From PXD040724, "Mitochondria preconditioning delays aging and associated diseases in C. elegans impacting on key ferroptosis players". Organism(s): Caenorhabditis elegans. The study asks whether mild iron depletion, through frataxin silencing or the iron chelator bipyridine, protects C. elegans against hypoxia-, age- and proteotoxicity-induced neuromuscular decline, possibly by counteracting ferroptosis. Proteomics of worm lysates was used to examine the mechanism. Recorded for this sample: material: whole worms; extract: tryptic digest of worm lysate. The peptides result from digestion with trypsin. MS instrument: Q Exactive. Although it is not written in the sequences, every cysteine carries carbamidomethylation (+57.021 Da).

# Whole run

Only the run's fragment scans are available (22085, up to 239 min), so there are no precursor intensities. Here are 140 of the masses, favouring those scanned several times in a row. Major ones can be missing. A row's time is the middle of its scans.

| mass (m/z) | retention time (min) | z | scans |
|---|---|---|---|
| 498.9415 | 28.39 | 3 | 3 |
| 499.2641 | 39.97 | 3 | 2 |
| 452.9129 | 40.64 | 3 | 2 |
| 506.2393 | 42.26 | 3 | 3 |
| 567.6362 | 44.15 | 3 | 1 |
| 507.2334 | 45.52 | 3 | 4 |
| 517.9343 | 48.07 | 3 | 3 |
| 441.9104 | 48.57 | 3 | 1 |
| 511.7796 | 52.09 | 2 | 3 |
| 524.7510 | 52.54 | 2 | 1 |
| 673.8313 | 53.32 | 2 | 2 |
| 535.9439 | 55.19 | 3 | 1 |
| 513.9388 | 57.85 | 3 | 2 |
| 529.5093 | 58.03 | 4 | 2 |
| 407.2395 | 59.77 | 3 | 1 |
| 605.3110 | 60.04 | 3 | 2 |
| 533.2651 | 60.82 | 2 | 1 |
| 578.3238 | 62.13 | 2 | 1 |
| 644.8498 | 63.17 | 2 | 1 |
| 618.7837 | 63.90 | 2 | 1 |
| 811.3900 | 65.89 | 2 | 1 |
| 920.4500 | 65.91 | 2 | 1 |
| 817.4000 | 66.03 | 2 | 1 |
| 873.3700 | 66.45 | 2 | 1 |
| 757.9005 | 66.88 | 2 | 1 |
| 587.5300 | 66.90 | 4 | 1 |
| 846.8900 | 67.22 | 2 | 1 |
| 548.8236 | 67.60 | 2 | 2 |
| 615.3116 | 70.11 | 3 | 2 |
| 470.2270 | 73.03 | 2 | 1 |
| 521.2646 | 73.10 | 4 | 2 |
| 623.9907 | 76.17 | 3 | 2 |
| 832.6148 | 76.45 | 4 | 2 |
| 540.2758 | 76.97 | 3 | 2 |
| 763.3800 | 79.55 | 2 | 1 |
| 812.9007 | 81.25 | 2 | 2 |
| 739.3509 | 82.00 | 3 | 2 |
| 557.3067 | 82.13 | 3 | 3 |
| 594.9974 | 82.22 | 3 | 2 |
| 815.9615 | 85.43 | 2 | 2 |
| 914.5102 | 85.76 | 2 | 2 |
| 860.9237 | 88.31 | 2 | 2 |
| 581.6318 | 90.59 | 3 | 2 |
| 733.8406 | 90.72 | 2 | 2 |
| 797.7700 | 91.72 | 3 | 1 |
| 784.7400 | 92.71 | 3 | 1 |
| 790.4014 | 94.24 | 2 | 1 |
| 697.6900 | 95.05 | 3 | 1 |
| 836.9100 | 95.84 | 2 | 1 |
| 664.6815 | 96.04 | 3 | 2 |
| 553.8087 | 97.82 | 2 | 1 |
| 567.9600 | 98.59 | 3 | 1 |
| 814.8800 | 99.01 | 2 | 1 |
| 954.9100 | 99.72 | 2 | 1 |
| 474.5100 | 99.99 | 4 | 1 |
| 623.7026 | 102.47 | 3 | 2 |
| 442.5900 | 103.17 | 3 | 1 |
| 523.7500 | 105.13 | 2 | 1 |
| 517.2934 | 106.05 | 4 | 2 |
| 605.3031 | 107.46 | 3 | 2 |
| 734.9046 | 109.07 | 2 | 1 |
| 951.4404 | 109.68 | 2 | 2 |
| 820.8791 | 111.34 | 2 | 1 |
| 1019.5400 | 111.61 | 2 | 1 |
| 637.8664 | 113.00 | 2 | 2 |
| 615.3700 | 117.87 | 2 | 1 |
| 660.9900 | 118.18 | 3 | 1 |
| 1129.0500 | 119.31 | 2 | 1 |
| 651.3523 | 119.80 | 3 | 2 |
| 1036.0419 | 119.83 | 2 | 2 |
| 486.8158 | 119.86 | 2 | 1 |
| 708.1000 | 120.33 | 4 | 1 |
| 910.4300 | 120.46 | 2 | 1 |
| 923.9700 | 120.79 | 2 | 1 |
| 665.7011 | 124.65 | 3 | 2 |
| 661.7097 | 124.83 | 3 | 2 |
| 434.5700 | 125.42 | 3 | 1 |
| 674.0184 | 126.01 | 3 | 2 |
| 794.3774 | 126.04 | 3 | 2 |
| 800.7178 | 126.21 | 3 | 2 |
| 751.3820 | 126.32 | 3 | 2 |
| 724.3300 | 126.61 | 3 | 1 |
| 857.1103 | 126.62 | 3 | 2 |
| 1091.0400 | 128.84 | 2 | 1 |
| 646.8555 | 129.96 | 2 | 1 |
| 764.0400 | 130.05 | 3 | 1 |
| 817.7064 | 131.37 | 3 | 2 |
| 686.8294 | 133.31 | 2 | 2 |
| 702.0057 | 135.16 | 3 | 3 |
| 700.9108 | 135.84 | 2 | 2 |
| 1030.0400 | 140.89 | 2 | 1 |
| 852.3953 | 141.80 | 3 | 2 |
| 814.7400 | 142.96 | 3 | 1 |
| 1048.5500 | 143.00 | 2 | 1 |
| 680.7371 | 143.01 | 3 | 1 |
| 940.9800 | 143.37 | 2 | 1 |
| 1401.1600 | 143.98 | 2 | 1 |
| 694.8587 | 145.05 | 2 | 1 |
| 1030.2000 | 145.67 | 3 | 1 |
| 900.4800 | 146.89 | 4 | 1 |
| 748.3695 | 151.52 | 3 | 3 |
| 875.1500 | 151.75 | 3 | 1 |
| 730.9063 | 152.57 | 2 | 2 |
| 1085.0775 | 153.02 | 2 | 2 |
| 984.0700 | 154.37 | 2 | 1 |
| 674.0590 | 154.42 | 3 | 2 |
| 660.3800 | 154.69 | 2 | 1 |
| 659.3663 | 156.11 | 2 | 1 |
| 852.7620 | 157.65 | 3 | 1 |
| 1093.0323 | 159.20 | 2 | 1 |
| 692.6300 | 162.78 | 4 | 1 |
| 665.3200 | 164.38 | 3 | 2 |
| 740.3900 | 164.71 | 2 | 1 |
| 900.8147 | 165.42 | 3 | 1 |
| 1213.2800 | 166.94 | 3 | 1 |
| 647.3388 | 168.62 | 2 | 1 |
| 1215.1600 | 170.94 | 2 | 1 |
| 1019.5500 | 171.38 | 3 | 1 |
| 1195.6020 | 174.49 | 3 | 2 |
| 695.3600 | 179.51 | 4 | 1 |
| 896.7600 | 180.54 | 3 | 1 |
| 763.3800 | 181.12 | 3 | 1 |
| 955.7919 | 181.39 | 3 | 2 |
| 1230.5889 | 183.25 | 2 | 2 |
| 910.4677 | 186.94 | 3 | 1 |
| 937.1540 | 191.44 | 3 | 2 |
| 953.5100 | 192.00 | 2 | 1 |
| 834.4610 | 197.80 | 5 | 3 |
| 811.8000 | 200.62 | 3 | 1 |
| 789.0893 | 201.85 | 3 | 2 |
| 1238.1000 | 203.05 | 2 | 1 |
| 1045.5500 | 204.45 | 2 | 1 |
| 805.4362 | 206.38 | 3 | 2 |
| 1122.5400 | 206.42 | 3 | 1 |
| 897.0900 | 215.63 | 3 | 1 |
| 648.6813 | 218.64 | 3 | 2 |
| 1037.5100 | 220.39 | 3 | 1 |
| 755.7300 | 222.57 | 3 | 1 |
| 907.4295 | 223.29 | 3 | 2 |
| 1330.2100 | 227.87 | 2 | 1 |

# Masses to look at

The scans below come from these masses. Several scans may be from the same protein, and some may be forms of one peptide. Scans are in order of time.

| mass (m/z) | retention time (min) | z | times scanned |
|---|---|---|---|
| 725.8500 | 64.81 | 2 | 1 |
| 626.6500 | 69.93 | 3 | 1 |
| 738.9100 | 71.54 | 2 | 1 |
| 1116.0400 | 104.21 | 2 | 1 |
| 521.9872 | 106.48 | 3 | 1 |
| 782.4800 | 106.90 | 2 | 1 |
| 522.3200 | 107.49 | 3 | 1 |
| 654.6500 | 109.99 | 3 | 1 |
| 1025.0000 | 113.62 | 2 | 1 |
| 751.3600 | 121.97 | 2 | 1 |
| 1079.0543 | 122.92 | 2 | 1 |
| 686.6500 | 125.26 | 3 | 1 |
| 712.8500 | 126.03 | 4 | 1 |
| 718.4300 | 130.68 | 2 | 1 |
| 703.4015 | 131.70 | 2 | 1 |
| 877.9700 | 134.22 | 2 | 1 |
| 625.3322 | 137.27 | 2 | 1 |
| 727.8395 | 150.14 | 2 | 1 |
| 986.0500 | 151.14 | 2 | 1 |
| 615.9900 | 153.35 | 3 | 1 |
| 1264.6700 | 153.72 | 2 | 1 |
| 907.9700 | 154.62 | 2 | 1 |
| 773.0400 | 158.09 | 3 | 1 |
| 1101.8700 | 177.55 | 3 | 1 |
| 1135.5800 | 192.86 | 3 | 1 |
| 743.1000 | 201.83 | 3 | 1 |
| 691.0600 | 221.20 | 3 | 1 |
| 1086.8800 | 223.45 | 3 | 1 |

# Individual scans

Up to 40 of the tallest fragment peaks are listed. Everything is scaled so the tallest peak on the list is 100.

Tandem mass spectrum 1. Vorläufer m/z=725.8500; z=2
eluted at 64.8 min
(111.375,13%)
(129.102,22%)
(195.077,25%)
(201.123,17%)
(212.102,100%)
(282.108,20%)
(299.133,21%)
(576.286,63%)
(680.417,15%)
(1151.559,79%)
Best candidate: NPSPETTSSFLNR with an M+1 precursor
Confidence: possible, 60%
Next best: none
Fragment annotation: 195.077 b2-NH3 | 212.102 b2 | 282.108 b3-NH3 | 299.133 b3 | 576.286 y10^2 | 1151.559 y10

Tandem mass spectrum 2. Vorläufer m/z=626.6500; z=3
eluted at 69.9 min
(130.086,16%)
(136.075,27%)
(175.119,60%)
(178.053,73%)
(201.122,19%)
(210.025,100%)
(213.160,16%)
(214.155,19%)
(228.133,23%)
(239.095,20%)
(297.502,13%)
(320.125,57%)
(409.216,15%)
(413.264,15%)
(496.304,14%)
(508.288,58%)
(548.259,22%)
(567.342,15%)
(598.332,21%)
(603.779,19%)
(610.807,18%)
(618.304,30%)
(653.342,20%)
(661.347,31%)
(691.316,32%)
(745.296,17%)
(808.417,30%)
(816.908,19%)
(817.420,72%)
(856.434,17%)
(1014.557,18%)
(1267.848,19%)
Best candidate: RMPYLFSQCQAIHAR
Confidence: confident, 99%
Next best: none
Fragment annotation: 136.075 immonium Y | 175.119 y1 | 496.304 y4 | 548.259 b4 | 567.342 y5 | 661.347 b5 | 808.417 b6 | 816.908 b13^2

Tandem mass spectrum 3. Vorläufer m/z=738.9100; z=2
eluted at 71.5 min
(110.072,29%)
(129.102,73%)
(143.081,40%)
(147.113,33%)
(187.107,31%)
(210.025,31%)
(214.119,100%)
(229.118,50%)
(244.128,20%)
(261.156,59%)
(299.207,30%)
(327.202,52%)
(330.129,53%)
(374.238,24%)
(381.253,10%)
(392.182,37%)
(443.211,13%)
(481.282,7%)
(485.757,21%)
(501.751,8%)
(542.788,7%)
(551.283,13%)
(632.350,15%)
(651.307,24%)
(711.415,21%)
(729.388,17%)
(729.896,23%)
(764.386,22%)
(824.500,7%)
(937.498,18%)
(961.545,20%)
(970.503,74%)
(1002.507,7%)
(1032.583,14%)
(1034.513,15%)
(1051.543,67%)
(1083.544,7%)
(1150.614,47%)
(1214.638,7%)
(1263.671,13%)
Best candidate: AAALVNTEFGLDKK
Confidence: probable, 90%
Next best: none
Fragment annotation: 129.102 y1-H2O | 143.081 b2 | 147.113 y1 | 214.119 b3 | 299.207 a4 | 327.202 b4 | 632.350 y11^2 | 729.896 precursor-H2O^2 | 937.498 y8 | 1034.513 y9-NH3 | 1051.543 y9 | 1150.614 y10

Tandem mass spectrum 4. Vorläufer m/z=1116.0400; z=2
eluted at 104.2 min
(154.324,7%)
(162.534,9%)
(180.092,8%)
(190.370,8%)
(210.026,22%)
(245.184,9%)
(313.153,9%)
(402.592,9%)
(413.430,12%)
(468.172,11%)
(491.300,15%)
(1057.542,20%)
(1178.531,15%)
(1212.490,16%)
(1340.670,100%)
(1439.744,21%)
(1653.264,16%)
Best candidate: DTFGELEVPADKYYGAQTAR
Confidence: possible, 60%
Next best: none
Fragment annotation: 1057.542 y9 | 1340.670 y12 | 1439.744 y13

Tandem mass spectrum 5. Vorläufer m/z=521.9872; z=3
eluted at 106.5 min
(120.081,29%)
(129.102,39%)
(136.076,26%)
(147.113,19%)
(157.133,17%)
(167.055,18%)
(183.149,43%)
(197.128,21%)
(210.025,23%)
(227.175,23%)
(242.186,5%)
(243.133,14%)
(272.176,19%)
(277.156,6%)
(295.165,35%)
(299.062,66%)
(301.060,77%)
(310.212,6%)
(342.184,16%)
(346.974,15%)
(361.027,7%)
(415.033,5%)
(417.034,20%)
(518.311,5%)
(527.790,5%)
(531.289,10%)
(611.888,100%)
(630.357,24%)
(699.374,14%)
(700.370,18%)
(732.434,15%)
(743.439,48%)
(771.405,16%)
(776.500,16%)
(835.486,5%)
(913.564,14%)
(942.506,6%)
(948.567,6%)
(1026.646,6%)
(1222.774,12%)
Best candidate: MPIPVIHAFGILKK
Confidence: probable, 90%
Next best: none
Fragment annotation: 120.081 immonium F | 129.102 y1-H2O | 147.113 y1 | 310.212 int(IPV) | 342.184 b3 | 518.311 int(PVIHA) | 611.888 y11^2 | 776.500 y7 | 913.564 y8 | 1026.646 y9 | 1222.774 y11

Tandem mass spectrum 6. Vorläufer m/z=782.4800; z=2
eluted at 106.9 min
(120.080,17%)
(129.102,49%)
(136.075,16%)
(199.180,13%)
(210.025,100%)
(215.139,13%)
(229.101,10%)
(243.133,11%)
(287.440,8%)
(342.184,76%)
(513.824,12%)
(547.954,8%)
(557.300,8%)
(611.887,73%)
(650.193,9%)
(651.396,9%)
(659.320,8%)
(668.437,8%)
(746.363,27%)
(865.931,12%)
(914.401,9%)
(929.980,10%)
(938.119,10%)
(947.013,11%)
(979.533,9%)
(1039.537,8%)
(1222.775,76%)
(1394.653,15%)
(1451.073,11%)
Same neutral mass as scan 5, in a different charge state and at about the same time. The peaks in common include scan 5's b3, y11 and y11^2.
Best candidate: MPIPVIHAFGILKK
Confidence: probable, 90%
Next best: none
Fragment annotation: 120.080 immonium F | 129.102 y1-H2O | 229.101 b2 | 342.184 b3 | 513.824 y9^2 | 611.887 y11^2 | 651.396 b6 | 668.437 y12^2 | 1222.775 y11

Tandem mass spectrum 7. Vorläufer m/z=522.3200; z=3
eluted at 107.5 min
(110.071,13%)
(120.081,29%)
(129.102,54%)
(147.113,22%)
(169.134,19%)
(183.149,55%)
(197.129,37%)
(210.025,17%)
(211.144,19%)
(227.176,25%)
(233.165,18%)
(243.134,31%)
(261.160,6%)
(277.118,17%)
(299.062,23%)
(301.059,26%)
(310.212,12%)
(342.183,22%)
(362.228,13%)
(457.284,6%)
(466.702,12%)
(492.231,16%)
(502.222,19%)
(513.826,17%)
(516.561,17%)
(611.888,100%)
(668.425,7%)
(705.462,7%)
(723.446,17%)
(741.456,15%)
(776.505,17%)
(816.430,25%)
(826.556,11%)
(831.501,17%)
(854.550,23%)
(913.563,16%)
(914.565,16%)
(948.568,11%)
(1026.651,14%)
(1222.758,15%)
Best candidate: MPIPVIHAFGILKK with an M+1 precursor
Confidence: confident, 99%
Next best: none
Fragment annotation: 110.071 immonium H | 120.081 immonium F | 129.102 y1-H2O | 147.113 y1 | 310.212 int(IPV) | 342.183 b3 | 457.284 y8^2 | 513.826 y9^2 | 611.888 y11^2 | 668.425 y12^2 | 705.462 y6 | 776.505 y7 | 913.563 y8 | 914.565 y8+i | 1026.651 y9 | 1222.758 y11

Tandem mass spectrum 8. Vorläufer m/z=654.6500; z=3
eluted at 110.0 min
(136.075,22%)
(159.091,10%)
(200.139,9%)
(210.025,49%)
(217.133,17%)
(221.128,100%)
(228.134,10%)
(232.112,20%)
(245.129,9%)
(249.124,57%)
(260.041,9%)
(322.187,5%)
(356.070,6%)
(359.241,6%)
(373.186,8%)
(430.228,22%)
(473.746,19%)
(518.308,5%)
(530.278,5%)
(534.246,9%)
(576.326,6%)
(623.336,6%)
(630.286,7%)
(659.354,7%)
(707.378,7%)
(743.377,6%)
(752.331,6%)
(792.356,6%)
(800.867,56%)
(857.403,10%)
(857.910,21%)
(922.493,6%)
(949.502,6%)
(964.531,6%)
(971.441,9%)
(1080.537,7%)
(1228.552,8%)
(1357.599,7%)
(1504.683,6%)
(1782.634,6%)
Best candidate: TFLPFQQEIMCHGPEK
Confidence: probable, 90%
Next best: none
Fragment annotation: 217.133 int(PF-CO) | 221.128 a2 | 245.129 int(PF) | 249.124 b2 | 373.186 int(PFQ) | 430.228 y4 | 534.246 y13^3 | 630.286 int(PFQQE) | 752.331 y12^2 | 792.356 y13-NH3^2 | 800.867 y13^2 | 857.403 y14^2 | 971.441 y8 | 1228.552 y10

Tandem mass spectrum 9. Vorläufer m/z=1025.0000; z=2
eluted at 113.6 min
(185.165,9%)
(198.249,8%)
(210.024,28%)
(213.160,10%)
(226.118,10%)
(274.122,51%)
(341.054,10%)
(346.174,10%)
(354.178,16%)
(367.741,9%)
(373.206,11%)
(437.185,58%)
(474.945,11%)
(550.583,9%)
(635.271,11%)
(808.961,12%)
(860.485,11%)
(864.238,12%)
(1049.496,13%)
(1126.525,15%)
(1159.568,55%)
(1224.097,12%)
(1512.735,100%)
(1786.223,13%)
Best candidate: LCYVPQQPWMQNNTLR with an M+1 precursor
Confidence: probable, 90%
Next best: none
Fragment annotation: 226.118 int(PQ) | 274.122 b2 | 354.178 int(PQQ) | 437.185 b3 | 1159.568 y9 | 1512.735 y12

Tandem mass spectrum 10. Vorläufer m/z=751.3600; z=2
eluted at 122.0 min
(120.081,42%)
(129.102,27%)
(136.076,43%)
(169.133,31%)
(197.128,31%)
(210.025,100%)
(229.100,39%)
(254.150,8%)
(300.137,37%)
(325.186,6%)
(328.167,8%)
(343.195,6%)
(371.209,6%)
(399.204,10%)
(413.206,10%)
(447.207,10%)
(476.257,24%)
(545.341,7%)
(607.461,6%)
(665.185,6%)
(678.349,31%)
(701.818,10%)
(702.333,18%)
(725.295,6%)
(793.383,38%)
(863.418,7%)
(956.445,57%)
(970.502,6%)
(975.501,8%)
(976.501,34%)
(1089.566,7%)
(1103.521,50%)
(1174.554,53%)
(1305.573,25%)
Best candidate: VPMAFYDTTPFGR
Confidence: confident, 99%
Next best: none
Fragment annotation: 120.081 immonium F | 136.076 immonium Y | 169.133 a2 | 197.128 b2 | 229.100 int(PM) | 300.137 int(PMA) | 328.167 b3 | 371.209 a4 | 399.204 b4 | 447.207 int(PMAF) | 476.257 y4 | 678.349 y6 | 701.818 y12^2 | 725.295 int(PMAFYD) | 793.383 y7 | 956.445 y8 | 1103.521 y9 | 1174.554 y10 | 1305.573 y11

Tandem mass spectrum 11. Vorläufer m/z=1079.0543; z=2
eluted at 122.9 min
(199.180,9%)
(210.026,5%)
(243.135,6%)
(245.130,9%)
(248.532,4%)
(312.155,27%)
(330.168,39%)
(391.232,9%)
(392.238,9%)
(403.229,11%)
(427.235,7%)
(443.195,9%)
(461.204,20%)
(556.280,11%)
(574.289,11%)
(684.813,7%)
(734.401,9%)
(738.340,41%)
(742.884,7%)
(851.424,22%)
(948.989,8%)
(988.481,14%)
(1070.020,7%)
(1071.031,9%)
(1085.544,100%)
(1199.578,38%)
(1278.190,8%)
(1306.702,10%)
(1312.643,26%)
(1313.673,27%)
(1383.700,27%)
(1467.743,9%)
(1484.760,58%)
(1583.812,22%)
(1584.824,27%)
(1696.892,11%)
Best candidate: ESLMLVTALNPHIGYDNAAK
Confidence: confident, 99%
Next best: none
Fragment annotation: 245.130 int(LM) | 312.155 b3-H2O | 330.168 b3 | 403.229 y4 | 443.195 b4-H2O | 461.204 b4 | 556.280 b5-H2O | 574.289 b5 | 738.340 y7 | 742.884 y14^2 | 851.424 y8 | 988.481 y9 | 1085.544 y10 | 1199.578 y11 | 1312.643 y12 | 1383.700 y13 | 1467.743 y14-NH3 | 1484.760 y14 | 1583.812 y15 | 1584.824 y15+i | 1696.892 y16

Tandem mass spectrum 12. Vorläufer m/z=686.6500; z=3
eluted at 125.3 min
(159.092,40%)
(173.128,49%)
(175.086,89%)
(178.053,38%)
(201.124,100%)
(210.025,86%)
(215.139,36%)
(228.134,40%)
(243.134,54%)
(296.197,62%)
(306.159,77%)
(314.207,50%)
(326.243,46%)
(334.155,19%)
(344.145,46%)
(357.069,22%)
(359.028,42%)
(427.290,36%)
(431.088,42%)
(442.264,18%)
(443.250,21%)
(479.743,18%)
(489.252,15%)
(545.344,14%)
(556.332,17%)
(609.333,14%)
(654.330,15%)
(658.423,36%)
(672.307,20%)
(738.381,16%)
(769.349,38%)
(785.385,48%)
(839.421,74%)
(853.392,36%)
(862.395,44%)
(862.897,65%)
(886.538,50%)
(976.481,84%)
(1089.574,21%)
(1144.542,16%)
Best candidate: unidentified

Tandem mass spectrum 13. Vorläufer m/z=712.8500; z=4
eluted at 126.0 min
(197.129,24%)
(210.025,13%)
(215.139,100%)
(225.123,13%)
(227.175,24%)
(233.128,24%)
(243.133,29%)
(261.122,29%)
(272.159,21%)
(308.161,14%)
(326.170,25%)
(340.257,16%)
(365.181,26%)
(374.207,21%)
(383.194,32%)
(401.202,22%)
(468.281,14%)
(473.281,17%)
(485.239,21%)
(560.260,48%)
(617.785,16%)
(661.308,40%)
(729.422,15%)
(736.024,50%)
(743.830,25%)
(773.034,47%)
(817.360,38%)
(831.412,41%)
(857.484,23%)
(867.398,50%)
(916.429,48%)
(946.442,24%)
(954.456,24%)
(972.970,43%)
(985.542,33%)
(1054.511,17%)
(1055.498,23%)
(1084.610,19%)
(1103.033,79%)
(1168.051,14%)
Best candidate: no reliable match
Seems to contain ions of: EITGIEPYLVVFHDCKDGITPCQR (4+, m/z 712.60): 243.133 b2 | 401.202 b4 | 560.260 y4 | 661.308 y5 | 831.412 y7 | 946.442 y8

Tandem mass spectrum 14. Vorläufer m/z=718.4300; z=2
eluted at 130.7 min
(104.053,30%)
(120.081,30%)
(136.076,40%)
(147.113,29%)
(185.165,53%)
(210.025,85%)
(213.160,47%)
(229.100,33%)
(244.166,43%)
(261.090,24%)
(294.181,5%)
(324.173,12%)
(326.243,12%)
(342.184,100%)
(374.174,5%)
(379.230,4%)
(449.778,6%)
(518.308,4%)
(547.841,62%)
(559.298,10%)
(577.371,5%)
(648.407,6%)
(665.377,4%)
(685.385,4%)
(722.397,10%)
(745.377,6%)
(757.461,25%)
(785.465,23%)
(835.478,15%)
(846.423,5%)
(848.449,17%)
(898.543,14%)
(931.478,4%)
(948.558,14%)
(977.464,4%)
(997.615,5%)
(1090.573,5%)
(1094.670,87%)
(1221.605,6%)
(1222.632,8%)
Compared with scan 5, this peptide measures about 128.09 Da lighter. Shared peaks include that scan's b3 and y1. Moved by the same mass, divided by the ion's charge: that scan's y7 to 648.407 (y6 here), y8 to 785.465 (y7 here), y9 to 898.543 (y8 here), y11 to 1094.670 (y10 here), y11^2 to 547.841 (y10^2 here).
Best candidate: MPIPVIHAFGILK
Confidence: confident, 99%
Next best: none
Fragment annotation: 104.053 immonium M | 120.081 immonium F | 147.113 y1 | 185.165 int(VI-CO) | 213.160 int(VI) | 229.100 b2 | 324.173 b3-H2O | 342.184 b3 | 449.778 y8^2 | 518.308 int(PVIHA) | 547.841 y10^2 | 577.371 y5 | 648.407 y6 | 665.377 int(PVIHAF) | 785.465 y7 | 898.543 y8 | 997.615 y9 | 1094.670 y10

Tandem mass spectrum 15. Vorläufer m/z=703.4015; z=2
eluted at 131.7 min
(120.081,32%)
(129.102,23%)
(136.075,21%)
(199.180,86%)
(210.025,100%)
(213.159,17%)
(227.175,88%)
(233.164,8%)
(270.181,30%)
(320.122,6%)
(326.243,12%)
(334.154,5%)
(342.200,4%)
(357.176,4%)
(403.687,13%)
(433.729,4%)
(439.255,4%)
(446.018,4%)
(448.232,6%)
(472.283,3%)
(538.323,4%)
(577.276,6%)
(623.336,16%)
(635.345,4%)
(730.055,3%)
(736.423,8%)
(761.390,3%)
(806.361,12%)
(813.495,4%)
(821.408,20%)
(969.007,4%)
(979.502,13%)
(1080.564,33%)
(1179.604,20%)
Best candidate: ILVTNELSFLEK
Confidence: probable, 90%
Next best: none
Fragment annotation: 120.081 immonium F | 129.102 y1-H2O | 199.180 a2 | 213.159 int(LV) | 227.175 b2 | 326.243 b3 | 357.176 int(NEL) | 623.336 y5 | 736.423 y6 | 979.502 y8 | 1080.564 y9 | 1179.604 y10

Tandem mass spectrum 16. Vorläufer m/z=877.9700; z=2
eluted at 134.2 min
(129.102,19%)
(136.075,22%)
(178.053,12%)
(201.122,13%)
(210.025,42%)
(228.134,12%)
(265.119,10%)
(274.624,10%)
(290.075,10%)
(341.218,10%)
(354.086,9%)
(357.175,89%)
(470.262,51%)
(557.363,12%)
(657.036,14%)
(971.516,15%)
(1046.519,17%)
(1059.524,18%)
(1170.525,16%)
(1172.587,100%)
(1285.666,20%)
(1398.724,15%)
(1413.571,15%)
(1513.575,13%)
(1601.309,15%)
Best candidate: DLQILPLGDNTEIGEK
Confidence: possible, 55%
Next best: none
Fragment annotation: 129.102 y1-H2O | 201.122 a2 | 357.175 b3 | 470.262 b4 | 1172.587 y11 | 1285.666 y12 | 1398.724 y13

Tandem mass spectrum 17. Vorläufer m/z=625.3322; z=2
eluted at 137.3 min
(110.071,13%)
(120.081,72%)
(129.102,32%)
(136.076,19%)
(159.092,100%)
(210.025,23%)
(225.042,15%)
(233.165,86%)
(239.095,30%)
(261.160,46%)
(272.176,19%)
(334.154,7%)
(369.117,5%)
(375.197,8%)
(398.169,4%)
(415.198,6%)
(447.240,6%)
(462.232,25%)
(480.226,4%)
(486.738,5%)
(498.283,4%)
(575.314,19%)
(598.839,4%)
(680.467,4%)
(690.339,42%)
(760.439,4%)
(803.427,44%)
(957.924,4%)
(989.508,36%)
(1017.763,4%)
Best candidate: LFWLDLSNNK
Confidence: confident, 99%
Next best: none
Fragment annotation: 120.081 immonium F | 129.102 y1-H2O | 159.092 immonium W | 233.165 a2 | 261.160 b2 | 334.154 int(FW) | 375.197 y3 | 415.198 int(WLD) | 447.240 b3 | 462.232 y4 | 486.738 y8-NH3^2 | 575.314 y5 | 690.339 y6 | 803.427 y7 | 989.508 b8

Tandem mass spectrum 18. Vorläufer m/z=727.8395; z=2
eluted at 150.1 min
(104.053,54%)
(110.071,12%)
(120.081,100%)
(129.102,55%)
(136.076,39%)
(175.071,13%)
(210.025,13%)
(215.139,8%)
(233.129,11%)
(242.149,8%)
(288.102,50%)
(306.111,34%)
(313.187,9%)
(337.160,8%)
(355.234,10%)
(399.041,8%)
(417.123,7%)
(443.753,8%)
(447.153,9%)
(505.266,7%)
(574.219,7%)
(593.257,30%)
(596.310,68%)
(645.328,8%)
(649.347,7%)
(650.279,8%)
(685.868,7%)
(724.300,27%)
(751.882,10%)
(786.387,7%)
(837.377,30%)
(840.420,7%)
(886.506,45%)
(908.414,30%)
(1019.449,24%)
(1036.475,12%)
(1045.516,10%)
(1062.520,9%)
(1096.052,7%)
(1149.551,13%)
Best candidate: SSMLQALMGEMEK
Confidence: confident, 99%
Next best: none
Fragment annotation: 104.053 immonium M | 129.102 y1-H2O | 175.071 b2 | 288.102 b3-H2O | 306.111 b3 | 313.187 int(LQA) | 447.153 int(GEME) | 593.257 y5 | 724.300 y6 | 837.377 y7 | 908.414 y8 | 1019.449 y9-NH3 | 1036.475 y9 | 1149.551 y10

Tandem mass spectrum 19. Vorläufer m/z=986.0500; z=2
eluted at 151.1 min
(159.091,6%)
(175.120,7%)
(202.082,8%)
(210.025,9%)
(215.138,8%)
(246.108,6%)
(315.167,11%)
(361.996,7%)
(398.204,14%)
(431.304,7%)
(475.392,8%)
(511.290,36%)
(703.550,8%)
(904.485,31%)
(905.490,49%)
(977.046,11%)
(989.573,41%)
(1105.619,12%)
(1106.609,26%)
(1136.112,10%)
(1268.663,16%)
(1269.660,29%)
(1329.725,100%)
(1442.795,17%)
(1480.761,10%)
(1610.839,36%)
Best candidate: SNITIIPQDPVLFSGTLR
Confidence: possible, 45%
Next best: SNLTIIPQDPVLFSGTLR - possible, 45%
The I/L forms fit the peaks equally well.
Fragment annotation (best match): 175.120 y1 | 202.082 b2 | 215.138 int(IT) | 246.108 int(SGT) | 315.167 b3 | 398.204 b4-H2O | 511.290 b5-H2O | 977.046 precursor-H2O^2 | 989.573 y9 | 1329.725 y12 | 1442.795 y13

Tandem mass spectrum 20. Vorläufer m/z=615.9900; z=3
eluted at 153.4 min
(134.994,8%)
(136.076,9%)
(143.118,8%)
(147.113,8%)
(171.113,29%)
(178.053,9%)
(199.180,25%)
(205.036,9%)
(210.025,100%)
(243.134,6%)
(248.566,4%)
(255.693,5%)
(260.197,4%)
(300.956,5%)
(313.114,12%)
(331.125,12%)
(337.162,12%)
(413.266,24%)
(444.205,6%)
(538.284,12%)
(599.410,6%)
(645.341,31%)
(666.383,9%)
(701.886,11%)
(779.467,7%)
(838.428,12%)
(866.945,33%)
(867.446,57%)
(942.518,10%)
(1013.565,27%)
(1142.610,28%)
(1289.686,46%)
Best candidate: LGGSEIFEAYLKDYLK
Confidence: confident, 99%
Next best: none
Fragment annotation: 136.076 immonium Y | 143.118 a2 | 147.113 y1 | 171.113 b2 | 243.134 int(EI) | 260.197 y2 | 331.125 int(GGSE) | 444.205 b5 | 538.284 y4 | 645.341 y10^2 | 666.383 y5 | 701.886 y11^2 | 779.467 y6 | 838.428 y14^2 | 866.945 y15^2 | 867.446 y15^2+i | 942.518 y7 | 1013.565 y8 | 1142.610 y9 | 1289.686 y10

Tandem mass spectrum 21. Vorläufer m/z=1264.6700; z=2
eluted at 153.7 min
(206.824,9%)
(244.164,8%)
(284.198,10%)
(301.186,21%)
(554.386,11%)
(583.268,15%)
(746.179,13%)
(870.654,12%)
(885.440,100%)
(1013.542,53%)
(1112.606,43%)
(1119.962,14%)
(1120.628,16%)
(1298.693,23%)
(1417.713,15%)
Best candidate: LGILTEEQFAQWVKPENMLGPK
Confidence: probable, 90%
Next best: none
Fragment annotation: 244.164 y2 | 284.198 b3 | 301.186 y3 | 885.440 y8 | 1013.542 y9 | 1112.606 y10 | 1298.693 y11

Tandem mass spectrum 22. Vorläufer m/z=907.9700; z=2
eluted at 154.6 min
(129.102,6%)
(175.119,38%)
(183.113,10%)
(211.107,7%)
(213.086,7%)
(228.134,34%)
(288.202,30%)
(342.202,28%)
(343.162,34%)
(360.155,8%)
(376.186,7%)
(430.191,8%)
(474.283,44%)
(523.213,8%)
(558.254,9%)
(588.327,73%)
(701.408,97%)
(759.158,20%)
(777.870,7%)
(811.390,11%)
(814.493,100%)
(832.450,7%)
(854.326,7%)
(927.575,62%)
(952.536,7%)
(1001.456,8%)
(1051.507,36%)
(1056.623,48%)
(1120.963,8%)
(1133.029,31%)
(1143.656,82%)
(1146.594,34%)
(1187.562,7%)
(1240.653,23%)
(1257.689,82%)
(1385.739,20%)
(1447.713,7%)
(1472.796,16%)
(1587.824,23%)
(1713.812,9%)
Best candidate: LNDSQNSELLLNWLR
Confidence: confident, 99%
Next best: none
Fragment annotation: 175.119 y1 | 211.107 b2-NH3 | 228.134 b2 | 288.202 y2 | 343.162 b3 | 430.191 b4 | 474.283 y3 | 558.254 b5 | 588.327 y4 | 701.408 y5 | 814.493 y6 | 927.575 y7 | 1001.456 b9 | 1056.623 y8 | 1143.656 y9 | 1240.653 y10-NH3 | 1257.689 y10 | 1385.739 y11 | 1472.796 y12 | 1587.824 y13

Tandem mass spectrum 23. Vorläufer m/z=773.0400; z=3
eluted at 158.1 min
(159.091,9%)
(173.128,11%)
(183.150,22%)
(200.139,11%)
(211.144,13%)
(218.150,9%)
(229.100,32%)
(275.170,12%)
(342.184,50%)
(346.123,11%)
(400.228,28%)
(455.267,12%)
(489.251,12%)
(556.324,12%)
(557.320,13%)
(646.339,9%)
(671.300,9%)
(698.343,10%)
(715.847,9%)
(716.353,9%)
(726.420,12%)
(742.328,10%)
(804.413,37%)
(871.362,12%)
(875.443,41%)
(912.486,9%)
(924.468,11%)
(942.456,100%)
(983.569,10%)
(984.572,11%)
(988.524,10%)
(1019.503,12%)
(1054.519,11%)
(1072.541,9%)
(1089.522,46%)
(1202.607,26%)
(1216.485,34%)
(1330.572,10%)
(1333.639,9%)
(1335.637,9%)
Best candidate: AHWEFAETEDILASAEEIAGK
Confidence: probable, 90%
Next best: none
Fragment annotation: 159.091 immonium W | 275.170 y3 | 346.123 int(TED) | 646.339 y6 | 742.328 b6 | 804.413 y8 | 871.362 b7 | 875.443 y9 | 988.524 y10 | 1216.485 b10
Apparently also in the isolation window: LPMLFPFTYTDAK (2+, m/z 772.40): 211.144 b2 | 218.150 y2 | 342.184 b3 | 455.267 b4 | 942.456 y8 | 1089.522 y9 | 1202.607 y10 | 1333.639 y11

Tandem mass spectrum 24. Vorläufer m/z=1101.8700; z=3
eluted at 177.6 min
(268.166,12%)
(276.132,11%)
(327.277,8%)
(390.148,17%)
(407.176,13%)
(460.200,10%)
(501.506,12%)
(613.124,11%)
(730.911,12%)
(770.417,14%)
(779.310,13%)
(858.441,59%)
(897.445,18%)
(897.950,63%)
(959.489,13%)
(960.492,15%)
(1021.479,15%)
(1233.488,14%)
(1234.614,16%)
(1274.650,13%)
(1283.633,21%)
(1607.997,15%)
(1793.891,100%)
Best candidate: QFMAFNGWTNSLIPAVYEQFTPTHQFTK
Confidence: possible, 60%
Next best: none
Fragment annotation: 268.166 int(PAV) | 276.132 b2 | 390.148 b3-NH3 | 407.176 b3 | 460.200 b4-H2O | 779.310 b7-NH3 | 858.441 y7 | 897.445 y15^2 | 959.489 y8 | 960.492 y8+i | 1234.614 y10 | 1274.650 y22-NH3^2 | 1793.891 y15

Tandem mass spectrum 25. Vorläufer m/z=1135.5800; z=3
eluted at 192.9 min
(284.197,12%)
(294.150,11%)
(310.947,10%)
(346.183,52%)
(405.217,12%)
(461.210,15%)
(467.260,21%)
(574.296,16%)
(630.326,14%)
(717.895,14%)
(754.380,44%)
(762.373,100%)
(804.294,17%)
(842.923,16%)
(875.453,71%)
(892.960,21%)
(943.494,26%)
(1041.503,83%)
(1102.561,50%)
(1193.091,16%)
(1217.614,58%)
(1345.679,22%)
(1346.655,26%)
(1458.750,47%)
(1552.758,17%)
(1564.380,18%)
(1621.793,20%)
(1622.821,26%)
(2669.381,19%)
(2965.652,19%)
Best candidate: IHPMAFMNVPQLQYLYLQDNIISTLDGNR
Confidence: probable, 90%
Next best: none
Fragment annotation: 346.183 y3 | 461.210 y4 | 467.260 int(PQLQ) | 574.296 y5 | 630.326 int(PQLQY) | 754.380 b13^2 | 762.373 y7 | 875.453 y8 | 1041.503 b9 | 1217.614 y11 | 1345.679 y12 | 1458.750 y13 | 1621.793 y14

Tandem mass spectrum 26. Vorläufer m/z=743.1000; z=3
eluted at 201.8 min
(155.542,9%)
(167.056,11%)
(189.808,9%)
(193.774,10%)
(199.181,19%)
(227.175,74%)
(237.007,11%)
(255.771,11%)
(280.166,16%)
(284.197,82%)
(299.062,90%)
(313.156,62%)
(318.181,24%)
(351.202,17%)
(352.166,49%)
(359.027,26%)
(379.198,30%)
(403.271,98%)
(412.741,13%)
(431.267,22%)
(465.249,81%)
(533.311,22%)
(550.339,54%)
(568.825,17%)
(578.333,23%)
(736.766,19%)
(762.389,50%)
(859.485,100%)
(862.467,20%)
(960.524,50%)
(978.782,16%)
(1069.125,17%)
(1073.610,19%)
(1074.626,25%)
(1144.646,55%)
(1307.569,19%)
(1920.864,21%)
Best candidate: QPVAIPSYLIAIVVGCLEKR with an M+1 precursor
Confidence: probable, 90%
Next best: none
Fragment annotation: 284.197 int(VAI) | 379.198 b4-NH3 | 762.389 y6 | 859.485 y15^2 | 960.524 y8 | 1073.610 y9 | 1144.646 y10

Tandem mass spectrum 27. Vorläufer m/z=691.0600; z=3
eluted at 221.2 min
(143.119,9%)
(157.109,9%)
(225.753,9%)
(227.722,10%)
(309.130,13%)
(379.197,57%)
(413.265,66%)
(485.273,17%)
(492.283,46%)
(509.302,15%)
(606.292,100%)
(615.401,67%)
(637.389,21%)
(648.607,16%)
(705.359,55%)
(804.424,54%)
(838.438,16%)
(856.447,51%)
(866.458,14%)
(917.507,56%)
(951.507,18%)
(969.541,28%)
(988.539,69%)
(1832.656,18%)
Best candidate: QPVAIPSYLIAIVVGCLEK with an M+1 precursor
Confidence: probable, 90%
Next best: none
Fragment annotation: 379.197 b4-NH3 | 492.283 b5-NH3 | 509.302 b5 | 606.292 y5 | 705.359 y6 | 804.424 y7 | 838.438 b8-H2O | 856.447 b8 | 917.507 y8 | 951.507 b9-H2O | 969.541 b9 | 988.539 y9

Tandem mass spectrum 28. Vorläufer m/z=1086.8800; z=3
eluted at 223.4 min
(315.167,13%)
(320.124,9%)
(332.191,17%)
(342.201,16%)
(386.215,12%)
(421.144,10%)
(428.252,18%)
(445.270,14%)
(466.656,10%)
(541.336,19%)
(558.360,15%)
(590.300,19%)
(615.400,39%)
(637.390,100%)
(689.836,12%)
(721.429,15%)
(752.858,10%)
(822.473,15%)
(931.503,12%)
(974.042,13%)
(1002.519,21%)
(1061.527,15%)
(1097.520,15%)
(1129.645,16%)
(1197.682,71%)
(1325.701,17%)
Best candidate: ISNILLDGNQLICDESFNEFLTYLIANK with an M+1 precursor
Confidence: possible, 40%
Next best: ISNILLDGN(+0.98)QLICDESFNEFLTYLIANK - unlikely, 35%; ISNILLDGNQ(+0.98)LICDESFNEFLTYLIANK - unlikely, 10%
The 1 Da shift has two readings: isotope or deamidation.
Fragment annotation (best match): 315.167 b3 | 332.191 y3 | 342.201 int(LLD) | 428.252 b4 | 541.336 b5 | 558.360 y5 | 637.390 b6-NH3 | 721.429 y6 | 822.473 y7 | 1325.701 y11

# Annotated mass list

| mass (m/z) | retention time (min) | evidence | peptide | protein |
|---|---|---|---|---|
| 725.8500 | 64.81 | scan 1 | NPSPETTSSFLNR with an M+1 precursor (uncertain) | mrp-4, if the peptide is right |
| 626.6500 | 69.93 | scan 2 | RMPYLFSQCQAIHAR | ltah-1.2 |
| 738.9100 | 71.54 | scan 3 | AAALVNTEFGLDKK | fum-1 |
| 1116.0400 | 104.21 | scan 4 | DTFGELEVPADKYYGAQTAR (uncertain) | fum-1, if the peptide is right |
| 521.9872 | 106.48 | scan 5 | MPIPVIHAFGILKK | fum-1 |
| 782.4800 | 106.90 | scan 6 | MPIPVIHAFGILKK | fum-1 |
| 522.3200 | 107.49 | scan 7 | MPIPVIHAFGILKK with an M+1 precursor | fum-1 |
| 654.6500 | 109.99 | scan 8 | TFLPFQQEIMCHGPEK | egg-6 |
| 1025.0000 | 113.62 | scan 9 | LCYVPQQPWMQNNTLR with an M+1 precursor | mrp-4 |
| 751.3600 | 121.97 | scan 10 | VPMAFYDTTPFGR | mrp-4 |
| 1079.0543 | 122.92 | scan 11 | ESLMLVTALNPHIGYDNAAK | fum-1 |
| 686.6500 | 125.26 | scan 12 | unassigned | - |
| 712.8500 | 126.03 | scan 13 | unassigned | - |
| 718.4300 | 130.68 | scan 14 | MPIPVIHAFGILK | fum-1 |
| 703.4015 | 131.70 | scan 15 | ILVTNELSFLEK | mrp-4 |
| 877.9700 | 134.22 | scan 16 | DLQILPLGDNTEIGEK (uncertain) | mrp-4, if the peptide is right |
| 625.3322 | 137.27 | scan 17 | LFWLDLSNNK | egg-6 |
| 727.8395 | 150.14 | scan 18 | SSMLQALMGEMEK | mrp-4 |
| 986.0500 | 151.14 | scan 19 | SNITIIPQDPVLFSGTLR (I or L uncertain) | mrp-4 |
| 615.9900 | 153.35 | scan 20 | LGGSEIFEAYLKDYLK | ltah-1.2 |
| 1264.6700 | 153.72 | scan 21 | LGILTEEQFAQWVKPENMLGPK | fum-1 |
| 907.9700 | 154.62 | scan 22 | LNDSQNSELLLNWLR | ltah-1.2 |
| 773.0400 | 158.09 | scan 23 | AHWEFAETEDILASAEEIAGK | ltah-1.2 |
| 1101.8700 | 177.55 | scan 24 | QFMAFNGWTNSLIPAVYEQFTPTHQFTK (uncertain) | ltah-1.2, if the peptide is right |
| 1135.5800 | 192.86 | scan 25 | IHPMAFMNVPQLQYLYLQDNIISTLDGNR | egg-6 |
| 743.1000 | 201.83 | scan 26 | QPVAIPSYLIAIVVGCLEKR with an M+1 precursor | ltah-1.2 |
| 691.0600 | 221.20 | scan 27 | QPVAIPSYLIAIVVGCLEK with an M+1 precursor | ltah-1.2 |
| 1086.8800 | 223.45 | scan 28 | ISNILLDGNQLICDESFNEFLTYLIANK with an M+1 precursor (uncertain) | egg-6 |

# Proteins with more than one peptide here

- Scans 2, 20, 22, 23, 26 and 27: 6 peptides of Peptidase M1 leukotriene A4 hydrolase/aminopeptidase C-terminal domain-containing protein (ltah-1.2, O44183). These scans cover residues 134-148, 197-216, 234-254, 403-418 and 533-547 of its 625 residues. Scan 24 may belong here too.
- Scans 3, 5, 6, 7, 11, 14 and 21: 5 peptides of Probable fumarate hydratase, mitochondrial (fum-1, O17214). These scans cover residues 79-106, 442-461 and 480-501 of its 501 residues. Scan 4 may belong here too.
- Scans 8, 17, 25 and 28: 4 peptides of Leucine-rich repeat-containing protein egg-6 (egg-6, P90920). These scans cover residues 238-266, 415-424, 437-464 and 467-482 of its 961 residues.
- Scans 9, 10, 15, 18 and 19: 5 peptides of Multidrug resistance-associated protein 1 (mrp-4, G5EFP3). These scans cover residues 702-714, 725-740, 840-851, 1099-1111 and 1409-1426 of its 1573 residues. Scans 1 and 16 may belong here too.